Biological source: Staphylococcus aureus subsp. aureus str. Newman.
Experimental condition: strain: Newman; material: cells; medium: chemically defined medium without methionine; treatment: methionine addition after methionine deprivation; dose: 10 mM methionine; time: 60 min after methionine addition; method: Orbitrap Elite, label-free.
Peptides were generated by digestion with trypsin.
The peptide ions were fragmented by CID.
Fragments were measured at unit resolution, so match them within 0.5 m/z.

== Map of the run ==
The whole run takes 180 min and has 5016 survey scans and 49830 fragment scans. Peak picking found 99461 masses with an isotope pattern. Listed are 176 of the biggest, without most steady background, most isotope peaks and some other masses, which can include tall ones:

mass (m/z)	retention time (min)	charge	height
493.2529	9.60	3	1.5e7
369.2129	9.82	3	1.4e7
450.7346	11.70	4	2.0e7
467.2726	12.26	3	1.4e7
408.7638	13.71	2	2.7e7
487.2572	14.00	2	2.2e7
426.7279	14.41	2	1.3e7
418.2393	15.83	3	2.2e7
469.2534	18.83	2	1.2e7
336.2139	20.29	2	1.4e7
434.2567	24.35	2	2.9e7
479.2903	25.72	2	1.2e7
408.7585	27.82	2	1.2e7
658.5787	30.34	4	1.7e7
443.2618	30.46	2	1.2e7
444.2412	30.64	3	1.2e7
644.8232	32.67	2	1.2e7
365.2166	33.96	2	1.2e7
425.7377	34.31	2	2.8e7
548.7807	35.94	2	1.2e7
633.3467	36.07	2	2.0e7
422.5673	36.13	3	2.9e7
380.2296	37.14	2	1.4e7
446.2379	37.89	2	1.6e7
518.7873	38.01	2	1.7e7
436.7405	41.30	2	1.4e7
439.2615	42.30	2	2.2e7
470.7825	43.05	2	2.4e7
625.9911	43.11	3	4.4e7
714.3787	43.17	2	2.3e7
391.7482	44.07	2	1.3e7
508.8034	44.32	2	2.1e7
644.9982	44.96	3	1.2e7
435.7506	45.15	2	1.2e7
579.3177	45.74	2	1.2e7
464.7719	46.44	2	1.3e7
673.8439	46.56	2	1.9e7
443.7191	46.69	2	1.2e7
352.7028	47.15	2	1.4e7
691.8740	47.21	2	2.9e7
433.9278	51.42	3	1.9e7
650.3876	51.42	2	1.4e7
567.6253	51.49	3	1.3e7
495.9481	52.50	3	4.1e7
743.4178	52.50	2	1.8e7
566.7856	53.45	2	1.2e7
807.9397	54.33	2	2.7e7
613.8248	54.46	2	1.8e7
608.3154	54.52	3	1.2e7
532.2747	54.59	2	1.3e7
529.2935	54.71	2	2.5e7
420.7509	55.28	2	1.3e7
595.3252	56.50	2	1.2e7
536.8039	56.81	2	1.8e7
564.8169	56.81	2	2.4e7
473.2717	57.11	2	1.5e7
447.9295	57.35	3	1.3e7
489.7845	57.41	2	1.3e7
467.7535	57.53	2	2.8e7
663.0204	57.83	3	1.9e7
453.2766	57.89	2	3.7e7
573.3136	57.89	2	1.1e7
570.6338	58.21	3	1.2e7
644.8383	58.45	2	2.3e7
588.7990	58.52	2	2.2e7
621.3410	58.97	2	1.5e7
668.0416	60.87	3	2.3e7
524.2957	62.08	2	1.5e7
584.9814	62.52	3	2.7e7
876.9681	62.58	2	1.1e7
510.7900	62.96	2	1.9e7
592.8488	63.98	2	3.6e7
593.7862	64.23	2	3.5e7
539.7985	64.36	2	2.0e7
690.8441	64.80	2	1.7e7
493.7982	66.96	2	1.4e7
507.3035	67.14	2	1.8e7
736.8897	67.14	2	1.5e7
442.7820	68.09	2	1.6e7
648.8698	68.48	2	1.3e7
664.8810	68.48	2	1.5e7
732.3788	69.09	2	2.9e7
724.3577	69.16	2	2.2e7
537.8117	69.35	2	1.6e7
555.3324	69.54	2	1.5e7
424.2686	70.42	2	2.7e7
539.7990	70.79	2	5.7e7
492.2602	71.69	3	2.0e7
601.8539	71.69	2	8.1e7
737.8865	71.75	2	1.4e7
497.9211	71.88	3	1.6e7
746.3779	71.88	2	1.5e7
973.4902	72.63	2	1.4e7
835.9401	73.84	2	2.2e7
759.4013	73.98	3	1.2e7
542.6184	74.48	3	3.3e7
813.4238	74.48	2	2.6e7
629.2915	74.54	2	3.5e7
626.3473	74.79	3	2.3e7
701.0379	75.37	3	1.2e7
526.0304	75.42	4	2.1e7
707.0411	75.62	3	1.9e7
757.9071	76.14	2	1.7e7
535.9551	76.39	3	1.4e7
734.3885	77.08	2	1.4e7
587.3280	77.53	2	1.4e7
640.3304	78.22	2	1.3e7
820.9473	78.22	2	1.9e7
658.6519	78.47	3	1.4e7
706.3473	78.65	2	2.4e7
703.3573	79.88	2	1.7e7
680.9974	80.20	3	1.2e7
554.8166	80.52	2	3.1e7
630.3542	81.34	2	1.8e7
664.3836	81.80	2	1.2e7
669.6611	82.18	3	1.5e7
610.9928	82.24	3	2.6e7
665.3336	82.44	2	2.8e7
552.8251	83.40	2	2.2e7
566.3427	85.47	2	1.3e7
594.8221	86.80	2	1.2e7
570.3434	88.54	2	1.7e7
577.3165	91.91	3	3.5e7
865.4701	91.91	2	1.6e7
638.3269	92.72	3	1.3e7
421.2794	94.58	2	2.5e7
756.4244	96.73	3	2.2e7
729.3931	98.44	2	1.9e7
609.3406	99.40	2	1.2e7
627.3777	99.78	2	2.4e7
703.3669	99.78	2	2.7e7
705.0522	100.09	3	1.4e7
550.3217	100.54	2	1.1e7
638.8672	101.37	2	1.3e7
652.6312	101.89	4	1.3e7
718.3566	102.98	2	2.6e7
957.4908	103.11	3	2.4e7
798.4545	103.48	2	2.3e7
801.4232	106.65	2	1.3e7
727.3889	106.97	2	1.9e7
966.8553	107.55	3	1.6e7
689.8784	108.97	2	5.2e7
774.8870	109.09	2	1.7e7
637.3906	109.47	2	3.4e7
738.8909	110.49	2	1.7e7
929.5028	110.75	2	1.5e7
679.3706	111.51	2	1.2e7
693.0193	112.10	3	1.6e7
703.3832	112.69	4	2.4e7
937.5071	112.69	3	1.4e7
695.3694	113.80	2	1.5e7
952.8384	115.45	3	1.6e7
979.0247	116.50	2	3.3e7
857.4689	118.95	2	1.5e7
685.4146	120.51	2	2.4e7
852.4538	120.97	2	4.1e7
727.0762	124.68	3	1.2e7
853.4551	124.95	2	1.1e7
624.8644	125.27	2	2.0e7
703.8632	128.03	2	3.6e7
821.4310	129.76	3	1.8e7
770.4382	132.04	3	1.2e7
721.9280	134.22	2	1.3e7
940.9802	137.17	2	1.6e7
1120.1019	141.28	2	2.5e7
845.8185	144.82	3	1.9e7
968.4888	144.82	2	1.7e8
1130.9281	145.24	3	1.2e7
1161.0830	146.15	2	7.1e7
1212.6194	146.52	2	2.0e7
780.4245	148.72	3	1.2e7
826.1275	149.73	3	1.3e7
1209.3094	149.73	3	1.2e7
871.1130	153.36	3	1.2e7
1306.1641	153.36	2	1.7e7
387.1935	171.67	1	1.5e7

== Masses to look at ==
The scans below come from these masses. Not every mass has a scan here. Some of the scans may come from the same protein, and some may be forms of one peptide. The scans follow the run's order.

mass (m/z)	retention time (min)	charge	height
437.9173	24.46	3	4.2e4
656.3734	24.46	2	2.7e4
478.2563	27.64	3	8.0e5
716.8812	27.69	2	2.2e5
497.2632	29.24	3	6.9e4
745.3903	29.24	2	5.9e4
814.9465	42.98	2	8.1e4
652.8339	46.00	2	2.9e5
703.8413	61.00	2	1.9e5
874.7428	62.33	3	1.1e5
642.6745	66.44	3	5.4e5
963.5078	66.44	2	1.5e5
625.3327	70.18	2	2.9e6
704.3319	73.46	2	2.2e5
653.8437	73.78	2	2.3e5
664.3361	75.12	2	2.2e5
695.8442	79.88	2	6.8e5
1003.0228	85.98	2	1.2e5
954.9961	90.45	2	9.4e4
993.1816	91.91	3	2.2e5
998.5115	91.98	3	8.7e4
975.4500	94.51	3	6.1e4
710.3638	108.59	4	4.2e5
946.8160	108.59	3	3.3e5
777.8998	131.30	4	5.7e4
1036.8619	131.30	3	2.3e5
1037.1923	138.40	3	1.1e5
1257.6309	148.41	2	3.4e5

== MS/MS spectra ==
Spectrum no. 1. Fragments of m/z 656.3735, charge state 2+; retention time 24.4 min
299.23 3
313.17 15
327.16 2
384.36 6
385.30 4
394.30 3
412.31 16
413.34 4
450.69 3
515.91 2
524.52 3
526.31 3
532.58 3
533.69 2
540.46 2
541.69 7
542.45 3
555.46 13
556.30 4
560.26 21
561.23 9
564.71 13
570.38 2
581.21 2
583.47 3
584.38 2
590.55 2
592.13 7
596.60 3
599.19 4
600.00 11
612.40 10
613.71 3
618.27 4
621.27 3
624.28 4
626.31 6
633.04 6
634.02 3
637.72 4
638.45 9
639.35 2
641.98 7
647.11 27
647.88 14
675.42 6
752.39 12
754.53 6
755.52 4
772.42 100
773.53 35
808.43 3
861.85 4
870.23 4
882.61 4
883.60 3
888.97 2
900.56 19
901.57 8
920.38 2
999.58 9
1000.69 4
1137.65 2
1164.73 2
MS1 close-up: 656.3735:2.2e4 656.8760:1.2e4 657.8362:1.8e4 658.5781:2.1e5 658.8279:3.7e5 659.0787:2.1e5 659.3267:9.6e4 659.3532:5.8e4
Possible sequences:
1. IAQVKPN(deam)NTGIR - 0.98
Source protein: Bifunctional autolysin (atl, P0C5Z8)
Assignments: [(313.17, "b3"), (384.36, "a4"), (394.30, "b4-H2O"), (412.31, "b4"), (413.34, "b4 M+1"), (540.46, "b5"), (555.46, "y10-H2O 2+"), (560.26, "y5"), (561.23, "y5 M+1"), (564.71, "y10 2+"), (600.00, "y11 2+"), (675.42, "y6"), (752.39, "b7"), (772.42, "y7"), (773.53, "y7 M+1"), (900.56, "y8"), (901.57, "y8 M+1"), (999.58, "y9"), (1000.69, "y9 M+1"), (1137.65, "b11")]

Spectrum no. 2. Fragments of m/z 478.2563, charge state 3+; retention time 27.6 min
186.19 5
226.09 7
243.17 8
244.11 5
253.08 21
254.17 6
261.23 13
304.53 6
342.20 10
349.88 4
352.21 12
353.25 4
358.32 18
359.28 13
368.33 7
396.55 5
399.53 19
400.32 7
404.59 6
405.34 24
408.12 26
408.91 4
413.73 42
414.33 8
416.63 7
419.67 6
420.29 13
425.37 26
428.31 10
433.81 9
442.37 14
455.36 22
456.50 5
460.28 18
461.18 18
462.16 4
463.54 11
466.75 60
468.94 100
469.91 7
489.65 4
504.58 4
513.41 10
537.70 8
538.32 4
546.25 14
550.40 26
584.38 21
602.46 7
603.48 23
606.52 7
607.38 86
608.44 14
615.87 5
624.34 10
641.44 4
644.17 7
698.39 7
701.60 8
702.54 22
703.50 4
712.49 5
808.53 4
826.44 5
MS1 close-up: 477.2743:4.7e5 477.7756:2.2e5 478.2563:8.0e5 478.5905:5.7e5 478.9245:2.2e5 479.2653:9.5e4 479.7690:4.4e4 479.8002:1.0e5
Possible sequences:
1. GKGVLENQGAAFNK - 0.99
Source protein: Bifunctional autolysin (atl, P0C5Z8)
Assignments: [(186.19, "b2"), (261.23, "y2"), (342.20, "b4"), (349.88, "b7 2+"), (368.33, "y7 2+"), (413.73, "b8 2+"), (425.37, "y8 2+"), (442.37, "b9 2+"), (455.36, "b5"), (456.50, "b5 M+1"), (468.94, "b10-H2O 2+"), (513.41, "b11 2+"), (546.25, "y10 2+"), (550.40, "y5"), (584.38, "b6"), (607.38, "y6"), (608.44, "y6 M+1"), (624.34, "y12 2+"), (698.39, "b7"), (826.44, "b8")]

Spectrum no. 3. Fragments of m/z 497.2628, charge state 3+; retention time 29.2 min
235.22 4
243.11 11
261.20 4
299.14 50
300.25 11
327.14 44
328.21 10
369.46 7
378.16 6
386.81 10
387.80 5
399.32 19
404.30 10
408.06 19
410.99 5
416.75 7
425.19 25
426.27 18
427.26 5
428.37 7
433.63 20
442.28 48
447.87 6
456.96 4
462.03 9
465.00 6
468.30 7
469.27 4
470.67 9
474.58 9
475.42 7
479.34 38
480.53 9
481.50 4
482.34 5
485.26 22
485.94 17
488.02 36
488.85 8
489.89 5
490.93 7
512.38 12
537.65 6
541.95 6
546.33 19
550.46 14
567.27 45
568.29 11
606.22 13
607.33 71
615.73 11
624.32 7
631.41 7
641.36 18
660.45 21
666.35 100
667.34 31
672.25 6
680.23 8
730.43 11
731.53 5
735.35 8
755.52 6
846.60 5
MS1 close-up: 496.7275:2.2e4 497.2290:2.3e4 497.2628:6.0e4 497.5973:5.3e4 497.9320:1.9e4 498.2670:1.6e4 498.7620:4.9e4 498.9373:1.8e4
Compared with scan 2, the neutral mass is about 57.02 Da heavier. Recurring here: scan 2's y2, y5, y6, y8 2+ and y10 2+. Moved by the same mass: scan 2's b2 to 243.11, b4 to 399.32, b5 to 512.38, b6 to 641.36, b7 to 755.52.
Possible sequences:
1. (cam)-GKGVLENQGAAFNK - 0.50
2. GK(cam)GVLENQGAAFNK - 0.20
3. anything else - 0.30
Source protein: Bifunctional autolysin (atl, P0C5Z8), if the peptide is right
Assignments, taking the likeliest candidate: [(243.11, "b2"), (261.20, "y2"), (399.32, "b4"), (408.06, "y3"), (425.19, "y8 2+"), (442.28, "b8 2+"), (462.03, "b9-H2O 2+"), (470.67, "b9 2+"), (479.34, "y4"), (480.53, "y4 M+1"), (512.38, "b5"), (541.95, "b11 2+"), (546.33, "y10 2+"), (550.46, "y5"), (607.33, "y6"), (641.36, "b6"), (735.35, "y7"), (755.52, "b7")]

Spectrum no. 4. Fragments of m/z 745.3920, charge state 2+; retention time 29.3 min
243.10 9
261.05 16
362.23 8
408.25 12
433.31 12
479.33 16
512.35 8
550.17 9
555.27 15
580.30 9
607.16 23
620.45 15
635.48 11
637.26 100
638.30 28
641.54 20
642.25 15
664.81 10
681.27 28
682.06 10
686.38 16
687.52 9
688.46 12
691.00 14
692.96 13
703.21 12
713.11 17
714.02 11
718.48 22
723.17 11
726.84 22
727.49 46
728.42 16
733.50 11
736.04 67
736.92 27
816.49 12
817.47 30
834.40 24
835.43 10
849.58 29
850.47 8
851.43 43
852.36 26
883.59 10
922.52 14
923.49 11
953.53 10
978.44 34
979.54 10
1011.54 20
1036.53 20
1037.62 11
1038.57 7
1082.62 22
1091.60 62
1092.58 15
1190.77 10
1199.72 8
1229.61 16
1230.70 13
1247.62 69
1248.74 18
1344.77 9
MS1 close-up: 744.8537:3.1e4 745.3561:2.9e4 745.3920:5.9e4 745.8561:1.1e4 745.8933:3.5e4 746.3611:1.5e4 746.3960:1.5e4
Relative to scan 2, this peptide measures about 57.02 Da heavier. The peaks in common include scan 2's y2, y5 and y6. Moved by the same mass: scan 2's b2 to 243.10, b5 to 512.35, b6 to 641.54, b8 to 883.59.
Possible sequences:
1. (cam)-GKGVLENQGAAFNK - 0.85
2. anything else - 0.15
Source protein: Bifunctional autolysin (atl, P0C5Z8)
Assignments: [(243.10, "b2"), (261.05, "y2"), (408.25, "y3"), (479.33, "y4"), (512.35, "b5"), (550.17, "y5"), (607.16, "y6"), (641.54, "b6"), (688.46, "y13 2+"), (718.48, "y7-NH3"), (736.04, "p-H2O 2+"), (849.58, "y8"), (850.47, "y8 M+1"), (883.59, "b8"), (922.52, "b9-H2O"), (978.44, "y9"), (979.54, "y9 M+1"), (1011.54, "b10"), (1082.62, "b11"), (1091.60, "y10"), (1092.58, "y10 M+1"), (1190.77, "y11"), (1229.61, "b12"), (1230.70, "b12 M+1"), (1247.62, "y12"), (1248.74, "y12 M+1")]

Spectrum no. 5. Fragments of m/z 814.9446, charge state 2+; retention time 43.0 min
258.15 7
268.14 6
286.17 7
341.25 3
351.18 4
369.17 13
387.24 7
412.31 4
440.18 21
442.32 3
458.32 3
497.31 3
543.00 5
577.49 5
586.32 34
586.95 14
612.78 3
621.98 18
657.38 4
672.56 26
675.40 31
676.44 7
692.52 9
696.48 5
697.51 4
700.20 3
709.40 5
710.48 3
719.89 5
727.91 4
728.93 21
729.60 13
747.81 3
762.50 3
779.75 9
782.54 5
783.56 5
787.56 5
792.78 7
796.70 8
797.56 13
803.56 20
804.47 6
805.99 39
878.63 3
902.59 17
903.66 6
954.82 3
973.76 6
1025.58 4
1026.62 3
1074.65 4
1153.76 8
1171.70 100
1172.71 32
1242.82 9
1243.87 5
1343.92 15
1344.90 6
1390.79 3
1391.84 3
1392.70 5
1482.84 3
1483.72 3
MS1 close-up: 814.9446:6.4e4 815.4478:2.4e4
Possible sequences:
1. (cam)-DLTAPTAVKPTTSAAK - 0.75
2. D(cam)LTAPTAVKPTTSAAK - 0.15
Source protein: Bifunctional autolysin (atl, P0C5Z8)
Assignments, taking the likeliest candidate: [(258.15, "a2"), (268.14, "b2-H2O"), (286.17, "b2"), (369.17, "b3-H2O"), (387.24, "b3"), (440.18, "b4-H2O"), (458.32, "b4"), (586.32, "y12 2+"), (621.98, "y13 2+"), (657.38, "y7-H2O"), (672.56, "y14 2+"), (675.40, "y7"), (676.44, "y7 M+1"), (709.40, "b7-H2O"), (710.48, "b7-H2O M+1"), (728.93, "y15 2+"), (803.56, "y8"), (804.47, "y8 M+1"), (805.99, "p-H2O 2+"), (902.59, "y9"), (903.66, "y9 M+1"), (973.76, "y10"), (1074.65, "y11"), (1153.76, "y12-H2O"), (1171.70, "y12"), (1172.71, "y12 M+1"), (1242.82, "y13"), (1243.87, "y13 M+1"), (1343.92, "y14"), (1344.90, "y14 M+1"), (1482.84, "b15"), (1483.72, "b15 M+1")]

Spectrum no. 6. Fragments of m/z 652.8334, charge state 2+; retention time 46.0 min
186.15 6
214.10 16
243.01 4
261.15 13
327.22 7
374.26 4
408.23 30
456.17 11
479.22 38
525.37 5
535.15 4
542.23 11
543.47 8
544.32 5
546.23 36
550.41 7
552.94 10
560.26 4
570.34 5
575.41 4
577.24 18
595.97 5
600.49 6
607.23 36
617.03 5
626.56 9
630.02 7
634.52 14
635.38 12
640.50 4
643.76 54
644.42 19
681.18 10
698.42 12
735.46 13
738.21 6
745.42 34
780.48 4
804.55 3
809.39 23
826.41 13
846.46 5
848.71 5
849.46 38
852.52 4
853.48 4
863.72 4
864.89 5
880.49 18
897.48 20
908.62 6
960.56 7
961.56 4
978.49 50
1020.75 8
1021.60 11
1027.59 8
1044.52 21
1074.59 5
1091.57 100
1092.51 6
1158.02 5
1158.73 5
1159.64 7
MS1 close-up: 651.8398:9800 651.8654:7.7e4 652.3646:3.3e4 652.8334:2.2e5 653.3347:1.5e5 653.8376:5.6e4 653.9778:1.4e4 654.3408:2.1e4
Possible sequences:
1. (cam)-GVLENQGAAFNK - 0.45
2. anything else - 0.55
Source protein: Bifunctional autolysin (atl, P0C5Z8), if the peptide is right
Assignments: [(186.15, "a2"), (214.10, "b2"), (261.15, "y2"), (327.22, "b3"), (408.23, "y3"), (456.17, "b4"), (479.22, "y4"), (542.23, "a5"), (546.23, "y10 2+"), (550.41, "y5"), (570.34, "b5"), (595.97, "y11 2+"), (607.23, "y6"), (643.76, "p-H2O 2+"), (698.42, "b6"), (735.46, "y7"), (809.39, "b8-NH3"), (826.41, "b8"), (849.46, "y8"), (880.49, "b9-NH3"), (897.48, "b9"), (960.56, "y9-H2O"), (961.56, "y9-H2O M+1"), (978.49, "y9"), (1027.59, "b10-NH3"), (1044.52, "b10"), (1074.59, "y10-NH3"), (1091.57, "y10"), (1092.51, "y10 M+1")]

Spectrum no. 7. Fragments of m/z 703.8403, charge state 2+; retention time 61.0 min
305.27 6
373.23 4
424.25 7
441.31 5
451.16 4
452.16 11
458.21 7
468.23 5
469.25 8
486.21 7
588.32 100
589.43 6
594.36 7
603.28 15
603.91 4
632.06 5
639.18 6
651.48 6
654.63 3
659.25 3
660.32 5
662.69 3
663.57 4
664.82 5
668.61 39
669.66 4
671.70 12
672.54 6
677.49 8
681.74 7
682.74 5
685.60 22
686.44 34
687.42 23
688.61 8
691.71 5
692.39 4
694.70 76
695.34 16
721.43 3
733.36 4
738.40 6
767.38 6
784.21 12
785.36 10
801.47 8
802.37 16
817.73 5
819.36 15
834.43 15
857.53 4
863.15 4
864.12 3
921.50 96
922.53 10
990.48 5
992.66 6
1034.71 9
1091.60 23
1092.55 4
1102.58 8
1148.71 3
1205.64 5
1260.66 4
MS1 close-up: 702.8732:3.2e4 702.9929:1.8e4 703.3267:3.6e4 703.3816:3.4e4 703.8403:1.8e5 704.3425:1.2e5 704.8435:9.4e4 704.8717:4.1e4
Possible sequences:
1. SNNGLSM(ox)VPWGTK - 0.99
Source protein: Bifunctional autolysin (atl, P0C5Z8)
Assignments: [(305.27, "y3"), (373.23, "b4"), (452.16, "y8-H2O 2+"), (458.21, "a5"), (468.23, "b5-H2O"), (469.25, "b5-NH3"), (486.21, "b5"), (588.32, "y5"), (589.43, "y5 M+1"), (603.28, "y11 2+"), (660.32, "y12 2+"), (687.42, "y6"), (688.61, "y6 M+1"), (694.70, "p-H2O 2+"), (801.47, "b8-H2O"), (802.37, "b8-NH3"), (819.36, "b8"), (834.43, "y7"), (921.50, "y8"), (922.53, "y8 M+1"), (1034.71, "y9"), (1091.60, "y10"), (1092.55, "y10 M+1"), (1102.58, "b10"), (1205.64, "y11"), (1260.66, "b12")]

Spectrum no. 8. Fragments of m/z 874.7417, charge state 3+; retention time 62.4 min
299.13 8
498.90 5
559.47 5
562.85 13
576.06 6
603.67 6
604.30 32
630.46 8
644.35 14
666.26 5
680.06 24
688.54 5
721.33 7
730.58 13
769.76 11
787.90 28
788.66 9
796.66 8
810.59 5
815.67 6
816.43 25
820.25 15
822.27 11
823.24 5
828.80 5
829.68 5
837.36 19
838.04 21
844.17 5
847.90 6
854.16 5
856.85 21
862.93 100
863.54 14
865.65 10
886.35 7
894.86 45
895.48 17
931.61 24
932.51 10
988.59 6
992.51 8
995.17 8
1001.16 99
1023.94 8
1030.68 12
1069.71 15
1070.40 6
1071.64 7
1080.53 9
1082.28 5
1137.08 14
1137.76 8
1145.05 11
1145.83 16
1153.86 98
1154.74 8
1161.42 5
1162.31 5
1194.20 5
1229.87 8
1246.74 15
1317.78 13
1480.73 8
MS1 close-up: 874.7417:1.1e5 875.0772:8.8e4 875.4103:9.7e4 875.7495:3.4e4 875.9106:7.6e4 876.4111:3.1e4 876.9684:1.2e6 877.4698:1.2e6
Possible sequences:
1. W(ox)NPAHPGTHQYATDVDWANINAK - 0.70
2. WNP(ox)AHPGTHQYATDVDWANINAK - 0.05
3. anything else - 0.25
Source protein: Bifunctional autolysin (atl, P0C5Z8), if the peptide is right
Assignments, taking the likeliest candidate: [(559.47, "y5"), (604.30, "b5-H2O"), (630.46, "y6"), (644.35, "b11-H2O 2+"), (680.06, "b12-H2O 2+"), (730.58, "b13-H2O 2+"), (769.76, "y21 3+"), (787.90, "b14-H2O 2+"), (816.43, "y7"), (931.61, "y8"), (932.51, "y8 M+1"), (1001.16, "y18 2+"), (1030.68, "y9"), (1069.71, "y19 2+"), (1080.53, "b19-H2O 2+"), (1137.08, "b20-H2O 2+"), (1153.86, "y21 2+"), (1194.20, "b21-H2O 2+"), (1246.74, "y11"), (1317.78, "y12"), (1480.73, "y13")]

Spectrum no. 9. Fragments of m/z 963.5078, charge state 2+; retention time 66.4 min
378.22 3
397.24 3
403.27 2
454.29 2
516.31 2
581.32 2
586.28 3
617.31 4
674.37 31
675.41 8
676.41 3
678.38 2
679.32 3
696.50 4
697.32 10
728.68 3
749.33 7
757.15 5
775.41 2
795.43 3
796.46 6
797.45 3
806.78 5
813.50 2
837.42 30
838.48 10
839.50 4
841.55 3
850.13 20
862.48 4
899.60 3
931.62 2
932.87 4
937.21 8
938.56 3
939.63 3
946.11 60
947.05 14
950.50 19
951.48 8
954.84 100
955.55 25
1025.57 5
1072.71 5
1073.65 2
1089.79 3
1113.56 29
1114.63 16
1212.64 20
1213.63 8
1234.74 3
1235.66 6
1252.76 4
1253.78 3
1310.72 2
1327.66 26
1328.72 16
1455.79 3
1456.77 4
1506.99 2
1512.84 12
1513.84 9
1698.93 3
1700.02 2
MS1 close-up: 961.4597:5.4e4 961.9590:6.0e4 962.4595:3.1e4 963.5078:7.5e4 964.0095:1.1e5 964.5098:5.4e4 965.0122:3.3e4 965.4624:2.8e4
Possible sequences:
1. QVSVGKDVYLYGTINNR - 0.99
Source protein: Bifunctional autolysin (atl, P0C5Z8)
Assignments: [(397.24, "b4-NH3"), (403.27, "y3"), (454.29, "b5-NH3"), (516.31, "y4"), (581.32, "b6-H2O"), (617.31, "y5"), (674.37, "y6"), (675.41, "y6 M+1"), (696.50, "b7-H2O"), (697.32, "b7-NH3"), (795.43, "b8-H2O"), (796.46, "b8-NH3"), (797.45, "b8-NH3 M+1"), (813.50, "b8"), (837.42, "y7"), (838.48, "y7 M+1"), (850.13, "y15 2+"), (899.60, "y16 2+"), (950.50, "y8"), (951.48, "y8 M+1"), (954.84, "p-H2O 2+"), (1072.71, "b10-NH3"), (1073.65, "b10-NH3 M+1"), (1113.56, "y9"), (1114.63, "y9 M+1"), (1212.64, "y10"), (1213.63, "y10 M+1"), (1234.74, "b11-H2O"), (1235.66, "b11-NH3"), (1252.76, "b11"), (1253.78, "b11 M+1"), (1310.72, "y11-NH3"), (1327.66, "y11"), (1328.72, "y11 M+1"), (1455.79, "y12"), (1456.77, "y12 M+1"), (1512.84, "y13"), (1513.84, "y13 M+1"), (1698.93, "y15"), (1700.02, "y15 M+1")]

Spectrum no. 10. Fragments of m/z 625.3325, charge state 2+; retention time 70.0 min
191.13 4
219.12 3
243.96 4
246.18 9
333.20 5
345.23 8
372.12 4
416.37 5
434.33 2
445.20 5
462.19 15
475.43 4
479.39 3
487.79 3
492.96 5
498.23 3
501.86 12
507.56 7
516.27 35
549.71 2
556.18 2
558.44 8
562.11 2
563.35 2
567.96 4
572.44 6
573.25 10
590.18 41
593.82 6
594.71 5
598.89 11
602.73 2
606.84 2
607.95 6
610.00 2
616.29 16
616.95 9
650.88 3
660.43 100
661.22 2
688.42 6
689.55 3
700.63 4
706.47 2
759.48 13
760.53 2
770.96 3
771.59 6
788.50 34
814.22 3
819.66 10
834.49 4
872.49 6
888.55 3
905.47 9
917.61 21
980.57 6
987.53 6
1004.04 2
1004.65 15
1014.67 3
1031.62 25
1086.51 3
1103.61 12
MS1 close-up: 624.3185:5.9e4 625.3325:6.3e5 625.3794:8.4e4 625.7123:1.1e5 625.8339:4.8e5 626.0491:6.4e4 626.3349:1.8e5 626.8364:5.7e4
Possible sequences:
1. AFNEQPFAVVK - 0.99
Source protein: Bifunctional autolysin (atl, P0C5Z8)
Assignments: [(191.13, "a2"), (219.12, "b2"), (246.18, "y2"), (333.20, "b3"), (345.23, "y3"), (416.37, "y4"), (434.33, "a4"), (445.20, "b4-NH3"), (462.19, "b4"), (516.27, "y9 2+"), (563.35, "y5"), (573.25, "b5-NH3"), (590.18, "b5 or y10 2+"), (616.29, "p-H2O 2+"), (660.43, "y6"), (788.50, "y7"), (834.49, "b7"), (905.47, "b8"), (917.61, "y8"), (987.53, "b9-NH3"), (1004.65, "b9"), (1031.62, "y9"), (1086.51, "b10-NH3"), (1103.61, "b10")]

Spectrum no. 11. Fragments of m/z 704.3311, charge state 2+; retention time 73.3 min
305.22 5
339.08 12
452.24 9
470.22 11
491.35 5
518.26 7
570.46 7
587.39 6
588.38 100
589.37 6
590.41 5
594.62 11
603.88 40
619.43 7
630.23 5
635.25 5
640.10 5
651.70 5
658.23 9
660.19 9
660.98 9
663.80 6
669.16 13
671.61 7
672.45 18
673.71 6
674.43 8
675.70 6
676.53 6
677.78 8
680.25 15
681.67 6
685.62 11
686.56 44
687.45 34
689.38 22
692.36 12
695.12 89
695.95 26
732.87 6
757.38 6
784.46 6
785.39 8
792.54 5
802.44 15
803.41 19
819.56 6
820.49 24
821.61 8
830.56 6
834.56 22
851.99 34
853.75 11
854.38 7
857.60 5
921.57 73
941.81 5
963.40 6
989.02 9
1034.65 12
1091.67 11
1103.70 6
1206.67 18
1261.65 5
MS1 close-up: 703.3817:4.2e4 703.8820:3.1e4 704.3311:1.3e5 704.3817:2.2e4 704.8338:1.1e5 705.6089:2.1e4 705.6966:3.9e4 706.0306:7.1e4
Relative to scan 7, this peptide measures about 0.98 Da heavier. Recurring here: that scan's y3, y5, y6, y7, y8, y9 and y10.
Possible sequences:
1. SNN(deam)GLSM(ox)VPWGTK - 0.98
Source protein: Bifunctional autolysin (atl, P0C5Z8)
Assignments: [(305.22, "y3"), (470.22, "b5-NH3"), (491.35, "y4"), (570.46, "y5-H2O"), (588.38, "y5"), (589.37, "y5 M+1"), (603.88, "y11 2+"), (687.45, "y6"), (695.12, "p-H2O 2+"), (792.54, "a8"), (802.44, "b8-H2O"), (803.41, "b8-NH3"), (820.49, "b8"), (821.61, "b8 M+1"), (834.56, "y7"), (921.57, "y8"), (1034.65, "y9"), (1091.67, "y10"), (1103.70, "b10"), (1206.67, "y11"), (1261.65, "b12")]

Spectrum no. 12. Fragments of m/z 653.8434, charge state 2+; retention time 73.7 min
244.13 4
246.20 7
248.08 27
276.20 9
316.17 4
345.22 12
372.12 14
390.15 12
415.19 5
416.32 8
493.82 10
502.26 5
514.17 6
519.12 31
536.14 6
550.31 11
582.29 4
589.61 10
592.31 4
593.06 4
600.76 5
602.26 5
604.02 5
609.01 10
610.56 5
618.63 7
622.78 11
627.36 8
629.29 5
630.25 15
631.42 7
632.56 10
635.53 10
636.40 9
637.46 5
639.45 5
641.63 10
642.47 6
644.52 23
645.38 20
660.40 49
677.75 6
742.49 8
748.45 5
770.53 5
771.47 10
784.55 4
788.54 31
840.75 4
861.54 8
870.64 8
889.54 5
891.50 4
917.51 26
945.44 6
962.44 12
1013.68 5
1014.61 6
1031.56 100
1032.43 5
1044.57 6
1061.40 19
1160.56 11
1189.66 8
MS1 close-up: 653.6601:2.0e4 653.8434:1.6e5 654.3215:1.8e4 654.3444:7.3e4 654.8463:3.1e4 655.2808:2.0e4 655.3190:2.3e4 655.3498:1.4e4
Relative to scan 10, this peptide measures about 57.02 Da heavier. Recurring here: that scan's y2, y3, y4, y6, y7, y8 and y9. Shifted by that mass: that scan's b2 to 276.20, b3 to 390.15, b4 to 519.12, b7 to 891.50, b8 to 962.44.
Possible sequences:
1. (cam)-AFNEQPFAVVK - 0.60
2. anything else - 0.40
Source protein: Bifunctional autolysin (atl, P0C5Z8), if the peptide is right
Assignments: [(246.20, "y2"), (248.08, "a2"), (276.20, "b2"), (345.22, "y3"), (372.12, "b3-H2O"), (390.15, "b3"), (416.32, "y4"), (502.26, "b4-NH3"), (519.12, "b4"), (629.29, "b5-H2O"), (630.25, "b5-NH3"), (631.42, "b5-NH3 M+1"), (660.40, "y6"), (771.47, "y7-NH3"), (788.54, "y7"), (891.50, "b7"), (917.51, "y8"), (945.44, "b8-NH3"), (962.44, "b8"), (1014.61, "y9-NH3"), (1031.56, "y9"), (1032.43, "y9 M+1"), (1044.57, "b9-NH3"), (1061.40, "b9"), (1160.56, "b10")]

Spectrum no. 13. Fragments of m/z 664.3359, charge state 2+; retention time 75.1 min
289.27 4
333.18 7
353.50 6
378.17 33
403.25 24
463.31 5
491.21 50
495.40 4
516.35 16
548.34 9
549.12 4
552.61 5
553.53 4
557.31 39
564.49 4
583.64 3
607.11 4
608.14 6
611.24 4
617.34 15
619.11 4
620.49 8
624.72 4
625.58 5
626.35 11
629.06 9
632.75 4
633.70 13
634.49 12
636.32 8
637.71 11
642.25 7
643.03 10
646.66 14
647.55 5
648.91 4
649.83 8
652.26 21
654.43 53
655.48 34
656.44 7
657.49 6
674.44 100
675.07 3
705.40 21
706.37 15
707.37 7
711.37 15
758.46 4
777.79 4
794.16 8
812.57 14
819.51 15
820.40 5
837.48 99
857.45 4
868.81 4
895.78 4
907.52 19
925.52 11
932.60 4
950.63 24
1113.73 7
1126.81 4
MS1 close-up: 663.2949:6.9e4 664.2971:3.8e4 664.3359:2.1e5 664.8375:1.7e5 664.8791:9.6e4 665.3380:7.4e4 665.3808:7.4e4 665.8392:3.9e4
Compared with scan 9, the neutral mass is about 598.34 Da lighter. Shared peaks include scan 9's y3, y4, y5, y6, y7, y8 and y9. Shifted by that mass: scan 9's b11 to 654.43 (b5 here).
Possible sequences:
1. DVYLYGTINNR - 0.99
Source protein: Bifunctional autolysin (atl, P0C5Z8)
Assignments: [(289.27, "y2"), (378.17, "b3"), (403.25, "y3"), (463.31, "a4"), (491.21, "b4"), (516.35, "y4"), (548.34, "y9-H2O 2+"), (557.31, "y9 2+"), (617.34, "y5"), (626.35, "a5"), (636.32, "b5-H2O"), (654.43, "b5"), (674.44, "y6"), (711.37, "b6"), (812.57, "b7"), (819.51, "y7-H2O"), (837.48, "y7"), (907.52, "b8-H2O"), (925.52, "b8"), (932.60, "y8-H2O"), (950.63, "y8"), (1113.73, "y9")]

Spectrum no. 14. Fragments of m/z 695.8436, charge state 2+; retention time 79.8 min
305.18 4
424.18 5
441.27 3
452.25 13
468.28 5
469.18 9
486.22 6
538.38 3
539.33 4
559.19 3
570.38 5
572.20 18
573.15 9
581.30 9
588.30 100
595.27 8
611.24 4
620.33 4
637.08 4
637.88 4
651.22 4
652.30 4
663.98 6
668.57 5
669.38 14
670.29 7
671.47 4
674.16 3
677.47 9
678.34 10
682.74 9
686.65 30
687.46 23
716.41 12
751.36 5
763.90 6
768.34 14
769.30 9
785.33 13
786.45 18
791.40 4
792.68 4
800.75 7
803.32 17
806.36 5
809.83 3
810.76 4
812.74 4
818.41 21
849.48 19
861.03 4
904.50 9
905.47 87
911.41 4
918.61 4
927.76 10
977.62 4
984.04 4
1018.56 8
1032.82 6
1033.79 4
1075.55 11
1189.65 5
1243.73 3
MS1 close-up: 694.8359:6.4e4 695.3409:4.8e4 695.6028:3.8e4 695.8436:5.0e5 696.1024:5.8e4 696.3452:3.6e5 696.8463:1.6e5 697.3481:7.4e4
Against scan 7, the neutral mass is about 15.99 Da lighter. The peaks in common include that scan's b5, y3 and y5. Moved by the same mass: that scan's b8 to 803.32, y7 to 818.41, y8 to 905.47, y9 to 1018.56, y10 to 1075.55.
Possible sequences:
1. SNNGLSMVPWGTK - 0.99
Source protein: Bifunctional autolysin (atl, P0C5Z8)
Assignments: [(305.18, "y3"), (468.28, "b5-H2O"), (469.18, "b5-NH3"), (486.22, "b5"), (538.38, "y10 2+"), (570.38, "y5-H2O"), (588.30, "y5"), (595.27, "y11 2+"), (669.38, "y6-H2O"), (686.65, "p-H2O 2+"), (785.33, "b8-H2O"), (803.32, "b8"), (818.41, "y7"), (905.47, "y8"), (1018.56, "y9"), (1075.55, "y10"), (1189.65, "y11")]

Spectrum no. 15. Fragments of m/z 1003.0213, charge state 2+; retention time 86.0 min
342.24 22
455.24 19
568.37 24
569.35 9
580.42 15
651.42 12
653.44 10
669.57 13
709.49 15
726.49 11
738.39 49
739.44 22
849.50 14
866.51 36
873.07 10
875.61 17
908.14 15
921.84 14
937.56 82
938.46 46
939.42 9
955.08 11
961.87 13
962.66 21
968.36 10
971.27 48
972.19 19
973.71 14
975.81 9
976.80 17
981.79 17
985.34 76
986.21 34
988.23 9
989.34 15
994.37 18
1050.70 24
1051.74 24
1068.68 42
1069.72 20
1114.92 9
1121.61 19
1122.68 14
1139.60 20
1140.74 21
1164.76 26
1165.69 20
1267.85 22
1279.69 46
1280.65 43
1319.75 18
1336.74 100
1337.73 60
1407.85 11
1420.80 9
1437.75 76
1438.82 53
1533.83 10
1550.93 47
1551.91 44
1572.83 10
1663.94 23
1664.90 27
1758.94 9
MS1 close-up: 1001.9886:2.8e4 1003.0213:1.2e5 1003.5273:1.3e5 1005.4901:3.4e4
Possible sequences:
1. NQVILTGN(deam)NIAQGTFNATK - 0.50
2. NQVILTGNN(deam)IAQGTFNATK - 0.50
Source protein: Bifunctional autolysin (atl, P0C5Z8)
Assignments, taking the likeliest candidate: [(342.24, "b3"), (455.24, "b4"), (568.37, "b5"), (569.35, "b5 M+1"), (580.42, "y5"), (651.42, "b6-H2O"), (669.57, "b6"), (709.49, "b7-NH3"), (726.49, "b7"), (738.39, "y7"), (739.44, "y7 M+1"), (849.50, "y8-NH3"), (866.51, "y8"), (873.07, "y17-H2O 2+"), (937.56, "y9"), (938.46, "y9 M+1"), (994.37, "p-H2O 2+"), (1050.70, "y10"), (1068.68, "b10"), (1069.72, "b10 M+1"), (1121.61, "b11-H2O"), (1139.60, "b11"), (1164.76, "y11"), (1165.69, "y11 M+1"), (1267.85, "b12"), (1279.69, "y12"), (1280.65, "y12 M+1"), (1319.75, "y13-NH3"), (1336.74, "y13"), (1337.73, "y13 M+1"), (1407.85, "b14-H2O"), (1420.80, "y14-NH3"), (1437.75, "y14"), (1438.82, "y14 M+1"), (1533.83, "y15-NH3"), (1550.93, "y15"), (1551.91, "y15 M+1"), (1572.83, "b15"), (1663.94, "y16"), (1664.90, "y16 M+1")]

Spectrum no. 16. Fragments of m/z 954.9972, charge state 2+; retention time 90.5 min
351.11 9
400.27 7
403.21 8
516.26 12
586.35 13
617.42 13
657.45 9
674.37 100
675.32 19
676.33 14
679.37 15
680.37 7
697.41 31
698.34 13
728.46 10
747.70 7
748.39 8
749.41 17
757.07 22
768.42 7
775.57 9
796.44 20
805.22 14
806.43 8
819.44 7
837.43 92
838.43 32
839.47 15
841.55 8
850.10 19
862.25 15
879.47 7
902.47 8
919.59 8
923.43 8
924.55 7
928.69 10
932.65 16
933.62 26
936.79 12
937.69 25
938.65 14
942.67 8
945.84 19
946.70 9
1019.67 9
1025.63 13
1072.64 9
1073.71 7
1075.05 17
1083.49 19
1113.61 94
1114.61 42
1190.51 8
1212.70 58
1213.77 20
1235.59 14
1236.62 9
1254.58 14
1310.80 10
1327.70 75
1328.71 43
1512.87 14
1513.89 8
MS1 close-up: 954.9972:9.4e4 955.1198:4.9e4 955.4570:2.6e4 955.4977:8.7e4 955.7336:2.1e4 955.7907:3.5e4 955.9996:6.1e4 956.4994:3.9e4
Against scan 9, this peptide measures about 17.02 Da lighter. The peaks in common include scan 9's y5, y6, y7, y9, y10, y11, y13 and y15 2+. Shifted by that mass: that scan's b8 to 796.44, b11 to 1235.59.
Possible sequences:
1. (pyro)-QVSVGKDVYLYGTINNR - 0.99
Source protein: Bifunctional autolysin (atl, P0C5Z8)
Assignments: [(403.21, "y3"), (516.26, "y4"), (617.42, "y5"), (657.45, "y6-NH3"), (674.37, "y6"), (675.32, "y6 M+1"), (679.37, "b7-H2O"), (697.41, "b7"), (698.34, "b7 M+1"), (728.46, "y12 2+"), (757.07, "y13 2+"), (768.42, "a8"), (796.44, "b8"), (819.44, "y7-H2O"), (837.43, "y7"), (838.43, "y7 M+1"), (850.10, "y15 2+"), (942.67, "b9-NH3"), (945.84, "p-H2O 2+"), (1072.64, "b10"), (1073.71, "b10 M+1"), (1113.61, "y9"), (1114.61, "y9 M+1"), (1212.70, "y10"), (1213.77, "y10 M+1"), (1235.59, "b11"), (1236.62, "b11 M+1"), (1327.70, "y11"), (1328.71, "y11 M+1"), (1512.87, "y13"), (1513.89, "y13 M+1")]

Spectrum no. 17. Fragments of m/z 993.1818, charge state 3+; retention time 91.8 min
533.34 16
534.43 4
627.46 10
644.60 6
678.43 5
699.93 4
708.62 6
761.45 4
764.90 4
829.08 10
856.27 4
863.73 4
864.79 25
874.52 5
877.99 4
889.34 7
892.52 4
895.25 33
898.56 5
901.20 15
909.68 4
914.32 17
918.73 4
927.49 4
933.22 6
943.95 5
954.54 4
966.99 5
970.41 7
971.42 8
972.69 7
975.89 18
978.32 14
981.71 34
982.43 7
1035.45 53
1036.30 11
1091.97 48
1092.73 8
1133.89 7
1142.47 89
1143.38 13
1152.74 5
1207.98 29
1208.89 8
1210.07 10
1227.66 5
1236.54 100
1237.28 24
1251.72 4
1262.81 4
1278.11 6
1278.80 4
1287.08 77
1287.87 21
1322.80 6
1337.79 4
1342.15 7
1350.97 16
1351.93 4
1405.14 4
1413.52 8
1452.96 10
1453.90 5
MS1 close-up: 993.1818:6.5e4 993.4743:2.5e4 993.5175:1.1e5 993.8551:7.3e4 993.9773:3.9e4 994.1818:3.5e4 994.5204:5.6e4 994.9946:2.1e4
Possible sequences:
1. YNQTGMTLNQVAQIQAGLQYKPQVQR - 0.50
2. YNQTGMTLNQVAQLQAGLQYKPQVQR - 0.50
Source protein: Bifunctional autolysin (atl, P0C5Z8)
Assignments, taking the likeliest candidate: [(627.46, "y5"), (764.90, "y13 2+"), (829.08, "y14 2+"), (864.79, "y15 2+"), (901.20, "b17-H2O 2+ or y24 3+"), (914.32, "y16 2+"), (978.32, "y17 2+"), (1035.45, "y18 2+"), (1091.97, "y19 2+"), (1142.47, "y20 2+"), (1207.98, "y21 2+"), (1236.54, "y22 2+"), (1287.08, "y23 2+"), (1350.97, "y24 2+")]

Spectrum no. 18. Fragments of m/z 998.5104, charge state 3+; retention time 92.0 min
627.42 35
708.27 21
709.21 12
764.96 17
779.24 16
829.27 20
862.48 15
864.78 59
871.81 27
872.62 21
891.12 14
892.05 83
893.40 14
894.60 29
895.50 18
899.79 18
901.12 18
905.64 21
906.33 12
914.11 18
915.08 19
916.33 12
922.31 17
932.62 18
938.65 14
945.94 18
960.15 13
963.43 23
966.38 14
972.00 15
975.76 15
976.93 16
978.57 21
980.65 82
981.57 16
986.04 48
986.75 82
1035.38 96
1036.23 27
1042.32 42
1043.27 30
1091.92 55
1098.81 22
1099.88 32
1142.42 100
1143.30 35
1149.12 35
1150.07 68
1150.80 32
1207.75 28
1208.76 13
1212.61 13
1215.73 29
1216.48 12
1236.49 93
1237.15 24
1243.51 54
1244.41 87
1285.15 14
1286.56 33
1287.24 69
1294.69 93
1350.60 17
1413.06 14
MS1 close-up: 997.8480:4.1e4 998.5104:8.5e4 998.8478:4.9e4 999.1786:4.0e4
Possible sequences:
1. YNQTGM(ox)TLNQVAQIQAGLQYKPQVQR - 0.50
2. YNQTGM(ox)TLNQVAQLQAGLQYKPQVQR - 0.50
Source protein: Bifunctional autolysin (atl, P0C5Z8)
Assignments, taking the likeliest candidate: [(627.42, "y5"), (764.96, "y13 2+"), (829.27, "y14 2+"), (864.78, "y15 2+"), (906.33, "y24 3+"), (914.11, "y16 2+"), (1035.38, "y18 2+"), (1091.92, "y19 2+"), (1142.42, "y20 2+"), (1215.73, "y21 2+"), (1244.41, "y22 2+"), (1294.69, "y23 2+")]

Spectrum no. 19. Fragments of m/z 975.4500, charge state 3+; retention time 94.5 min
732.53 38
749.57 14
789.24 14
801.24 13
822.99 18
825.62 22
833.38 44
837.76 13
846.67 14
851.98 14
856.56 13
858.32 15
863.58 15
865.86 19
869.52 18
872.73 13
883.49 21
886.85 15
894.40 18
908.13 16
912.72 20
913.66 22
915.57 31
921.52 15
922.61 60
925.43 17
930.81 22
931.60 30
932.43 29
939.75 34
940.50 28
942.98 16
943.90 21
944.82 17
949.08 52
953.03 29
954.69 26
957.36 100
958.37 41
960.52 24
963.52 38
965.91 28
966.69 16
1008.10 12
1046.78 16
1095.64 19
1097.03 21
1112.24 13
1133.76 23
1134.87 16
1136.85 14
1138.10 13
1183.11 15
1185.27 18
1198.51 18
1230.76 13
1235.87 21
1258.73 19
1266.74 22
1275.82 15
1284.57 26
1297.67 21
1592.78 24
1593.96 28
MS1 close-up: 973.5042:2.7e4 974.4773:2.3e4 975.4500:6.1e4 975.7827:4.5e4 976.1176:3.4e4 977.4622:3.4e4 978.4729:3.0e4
Possible sequences:
1. DYNYTYVIKN(deam)GNGYYYVTPNSDTAK - 0.45
2. DYNYTYVIKNGN(deam)GYYYVTPNSDTAK - 0.40
3. anything else - 0.15
Source protein: Bifunctional autolysin (atl, P0C5Z8), if the peptide is right
Assignments, taking the likeliest candidate: [(732.53, "y7"), (833.38, "y8"), (915.57, "b15 2+"), (1046.78, "b17 2+"), (1095.64, "y10"), (1097.03, "b18 2+"), (1185.27, "y21 2+"), (1258.73, "y11"), (1266.74, "y22 2+"), (1592.78, "y14"), (1593.96, "y14 M+1")]

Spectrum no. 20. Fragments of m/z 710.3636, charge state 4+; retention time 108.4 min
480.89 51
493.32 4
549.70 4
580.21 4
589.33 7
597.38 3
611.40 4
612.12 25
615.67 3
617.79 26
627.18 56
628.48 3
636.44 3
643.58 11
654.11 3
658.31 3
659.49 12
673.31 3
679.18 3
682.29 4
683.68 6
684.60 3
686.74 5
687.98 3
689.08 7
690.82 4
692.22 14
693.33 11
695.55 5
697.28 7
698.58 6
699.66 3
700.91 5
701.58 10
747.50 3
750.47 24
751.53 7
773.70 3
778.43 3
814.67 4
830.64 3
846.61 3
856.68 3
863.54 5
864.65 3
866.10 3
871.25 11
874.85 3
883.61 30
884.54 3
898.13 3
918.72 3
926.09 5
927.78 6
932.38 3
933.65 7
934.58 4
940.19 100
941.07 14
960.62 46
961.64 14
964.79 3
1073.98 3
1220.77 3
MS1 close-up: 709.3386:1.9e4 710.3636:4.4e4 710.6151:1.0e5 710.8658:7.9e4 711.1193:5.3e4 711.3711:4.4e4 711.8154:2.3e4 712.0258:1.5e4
Possible sequences:
1. AHGNETYVLLNNTSHNIPLGWFNVK - 0.90
Source protein: Bifunctional autolysin (atl, P0C5Z8)
Assignments: [(480.89, "y8 2+"), (627.18, "b17 3+"), (659.49, "b18 3+"), (750.47, "y6"), (751.53, "y6 M+1"), (863.54, "y7"), (864.65, "y7 M+1"), (871.25, "y15 2+"), (883.61, "b16 2+"), (940.19, "b17 2+"), (960.62, "y8"), (961.64, "y8 M+1")]

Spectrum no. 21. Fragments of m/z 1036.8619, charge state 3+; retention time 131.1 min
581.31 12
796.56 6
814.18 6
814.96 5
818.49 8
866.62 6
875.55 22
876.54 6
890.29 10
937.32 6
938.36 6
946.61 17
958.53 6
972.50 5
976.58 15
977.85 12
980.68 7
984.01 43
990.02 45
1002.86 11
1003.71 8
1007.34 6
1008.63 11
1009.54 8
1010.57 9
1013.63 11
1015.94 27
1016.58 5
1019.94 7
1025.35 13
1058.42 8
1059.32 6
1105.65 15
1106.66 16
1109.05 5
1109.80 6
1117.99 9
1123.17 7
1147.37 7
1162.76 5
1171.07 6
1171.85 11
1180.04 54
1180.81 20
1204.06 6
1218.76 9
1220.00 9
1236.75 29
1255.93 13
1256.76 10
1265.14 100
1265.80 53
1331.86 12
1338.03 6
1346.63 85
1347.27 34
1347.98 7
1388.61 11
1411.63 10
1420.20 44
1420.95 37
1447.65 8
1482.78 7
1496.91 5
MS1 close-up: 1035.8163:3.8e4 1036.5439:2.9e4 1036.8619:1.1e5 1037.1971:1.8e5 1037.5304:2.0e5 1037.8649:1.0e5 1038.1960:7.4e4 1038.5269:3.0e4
Possible sequences:
1. AAQM(ox)YGINEVYLISHALLETGNGTSQLAK - 0.99
Source protein: Bifunctional autolysin (atl, P0C5Z8)
Assignments: [(581.31, "b5"), (814.18, "y16 2+"), (818.49, "y8"), (875.55, "y9"), (876.54, "y9 M+1"), (958.53, "y10-H2O"), (976.58, "y10"), (1002.86, "b18 2+"), (1008.63, "y19 2+"), (1013.63, "y28 3+"), (1058.42, "y20 2+ or b19-H2O 2+"), (1105.65, "y11"), (1117.99, "b20 2+"), (1180.04, "y22 2+"), (1218.76, "y12"), (1255.93, "y24-H2O 2+"), (1265.14, "y24 2+"), (1331.86, "y13"), (1346.63, "y25 2+"), (1420.20, "y26 2+"), (1482.78, "b13")]

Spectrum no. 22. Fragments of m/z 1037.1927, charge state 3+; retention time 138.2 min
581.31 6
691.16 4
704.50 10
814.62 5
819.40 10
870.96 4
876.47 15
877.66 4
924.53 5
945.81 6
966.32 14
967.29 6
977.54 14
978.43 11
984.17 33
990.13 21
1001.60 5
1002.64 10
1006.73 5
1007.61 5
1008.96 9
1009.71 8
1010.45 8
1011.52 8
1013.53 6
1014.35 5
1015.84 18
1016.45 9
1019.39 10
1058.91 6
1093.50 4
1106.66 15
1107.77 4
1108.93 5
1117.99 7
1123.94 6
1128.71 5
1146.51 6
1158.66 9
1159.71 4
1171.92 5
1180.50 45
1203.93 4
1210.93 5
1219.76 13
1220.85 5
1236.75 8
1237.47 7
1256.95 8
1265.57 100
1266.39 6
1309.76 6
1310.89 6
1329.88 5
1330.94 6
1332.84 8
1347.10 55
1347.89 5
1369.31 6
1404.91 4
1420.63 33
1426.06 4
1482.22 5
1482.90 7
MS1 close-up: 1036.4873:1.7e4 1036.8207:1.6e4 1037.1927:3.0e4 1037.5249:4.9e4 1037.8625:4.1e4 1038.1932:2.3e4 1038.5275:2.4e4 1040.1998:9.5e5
Compared with scan 21, this peptide measures about 0.99 Da heavier. Shared peaks include scan 21's b13, b18 2+, y16 2+, y19 2+, y22 2+, y24 2+, y25 2+ and y26 2+.
Possible sequences:
1. AAQM(ox)YGINEVYLISHALLETGN(deam)GTSQLAK - 0.95
Source protein: Bifunctional autolysin (atl, P0C5Z8)
Assignments: [(581.31, "b5"), (704.50, "y7"), (814.62, "y16 2+"), (819.40, "y8"), (870.96, "y17 2+"), (876.47, "y9"), (877.66, "y9 M+1"), (977.54, "y10"), (978.43, "y10 M+1"), (984.17, "y27-H2O 3+"), (990.13, "y27 3+"), (1002.64, "b18 2+"), (1008.96, "y19 2+"), (1093.50, "b10"), (1106.66, "y11"), (1107.77, "y11 M+1"), (1180.50, "y22 2+"), (1219.76, "y12"), (1220.85, "y12 M+1"), (1236.75, "y23 2+"), (1265.57, "y24 2+"), (1332.84, "y13"), (1347.10, "y25 2+"), (1420.63, "y26 2+"), (1482.90, "b13")]

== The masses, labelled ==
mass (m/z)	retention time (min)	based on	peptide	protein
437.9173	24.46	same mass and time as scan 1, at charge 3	IAQVKPN(deam)NTGIR	atl
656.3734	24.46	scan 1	IAQVKPN(deam)NTGIR	atl
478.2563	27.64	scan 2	GKGVLENQGAAFNK	atl
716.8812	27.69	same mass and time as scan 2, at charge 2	GKGVLENQGAAFNK	atl
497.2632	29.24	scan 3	(cam)-GKGVLENQGAAFNK (uncertain)	atl, if the peptide is right
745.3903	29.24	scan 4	(cam)-GKGVLENQGAAFNK	atl
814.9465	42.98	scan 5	(cam)-DLTAPTAVKPTTSAAK (site uncertain)	atl
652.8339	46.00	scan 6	(cam)-GVLENQGAAFNK (only a guess)	atl, if the peptide is right
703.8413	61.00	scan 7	SNNGLSM(ox)VPWGTK	atl
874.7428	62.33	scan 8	W(ox)NPAHPGTHQYATDVDWANINAK (uncertain)	atl, if the peptide is right
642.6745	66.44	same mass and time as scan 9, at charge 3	QVSVGKDVYLYGTINNR	atl
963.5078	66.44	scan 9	QVSVGKDVYLYGTINNR	atl
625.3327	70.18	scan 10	AFNEQPFAVVK	atl
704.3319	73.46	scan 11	SNN(deam)GLSM(ox)VPWGTK	atl
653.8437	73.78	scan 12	(cam)-AFNEQPFAVVK (uncertain)	atl, if the peptide is right
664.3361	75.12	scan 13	DVYLYGTINNR	atl
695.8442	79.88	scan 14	SNNGLSMVPWGTK	atl
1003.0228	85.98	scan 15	NQVILTGN(deam)NIAQGTFNATK (site uncertain)	atl
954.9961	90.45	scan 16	(pyro)-QVSVGKDVYLYGTINNR	atl
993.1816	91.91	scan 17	YNQTGMTLNQVAQIQAGLQYKPQVQR (I or L uncertain)	atl
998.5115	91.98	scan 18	YNQTGM(ox)TLNQVAQIQAGLQYKPQVQR (I or L uncertain)	atl
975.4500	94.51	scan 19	DYNYTYVIKN(deam)GNGYYYVTPNSDTAK (only a guess)	atl, if the peptide is right
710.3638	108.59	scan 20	AHGNETYVLLNNTSHNIPLGWFNVK	atl
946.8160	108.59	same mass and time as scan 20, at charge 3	AHGNETYVLLNNTSHNIPLGWFNVK	atl
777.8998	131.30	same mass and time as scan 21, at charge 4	AAQM(ox)YGINEVYLISHALLETGNGTSQLAK	atl
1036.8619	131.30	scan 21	AAQM(ox)YGINEVYLISHALLETGNGTSQLAK	atl
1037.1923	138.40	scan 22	AAQM(ox)YGINEVYLISHALLETGN(deam)GTSQLAK	atl
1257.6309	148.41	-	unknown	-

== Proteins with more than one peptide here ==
- Scans 1, 2, 4, 5, 7, 9, 10, 11, 13, 14, 15, 16, 17, 18, 20, 21 and 22: 11 peptides of Bifunctional autolysin (atl, P0C5Z8). These scans cover residues 790-801, 827-851, 873-921, 929-944, 974-984, 1018-1043 and 1095-1137 of its 1255 residues. Scans 3, 6, 8, 12 and 19 may belong here too.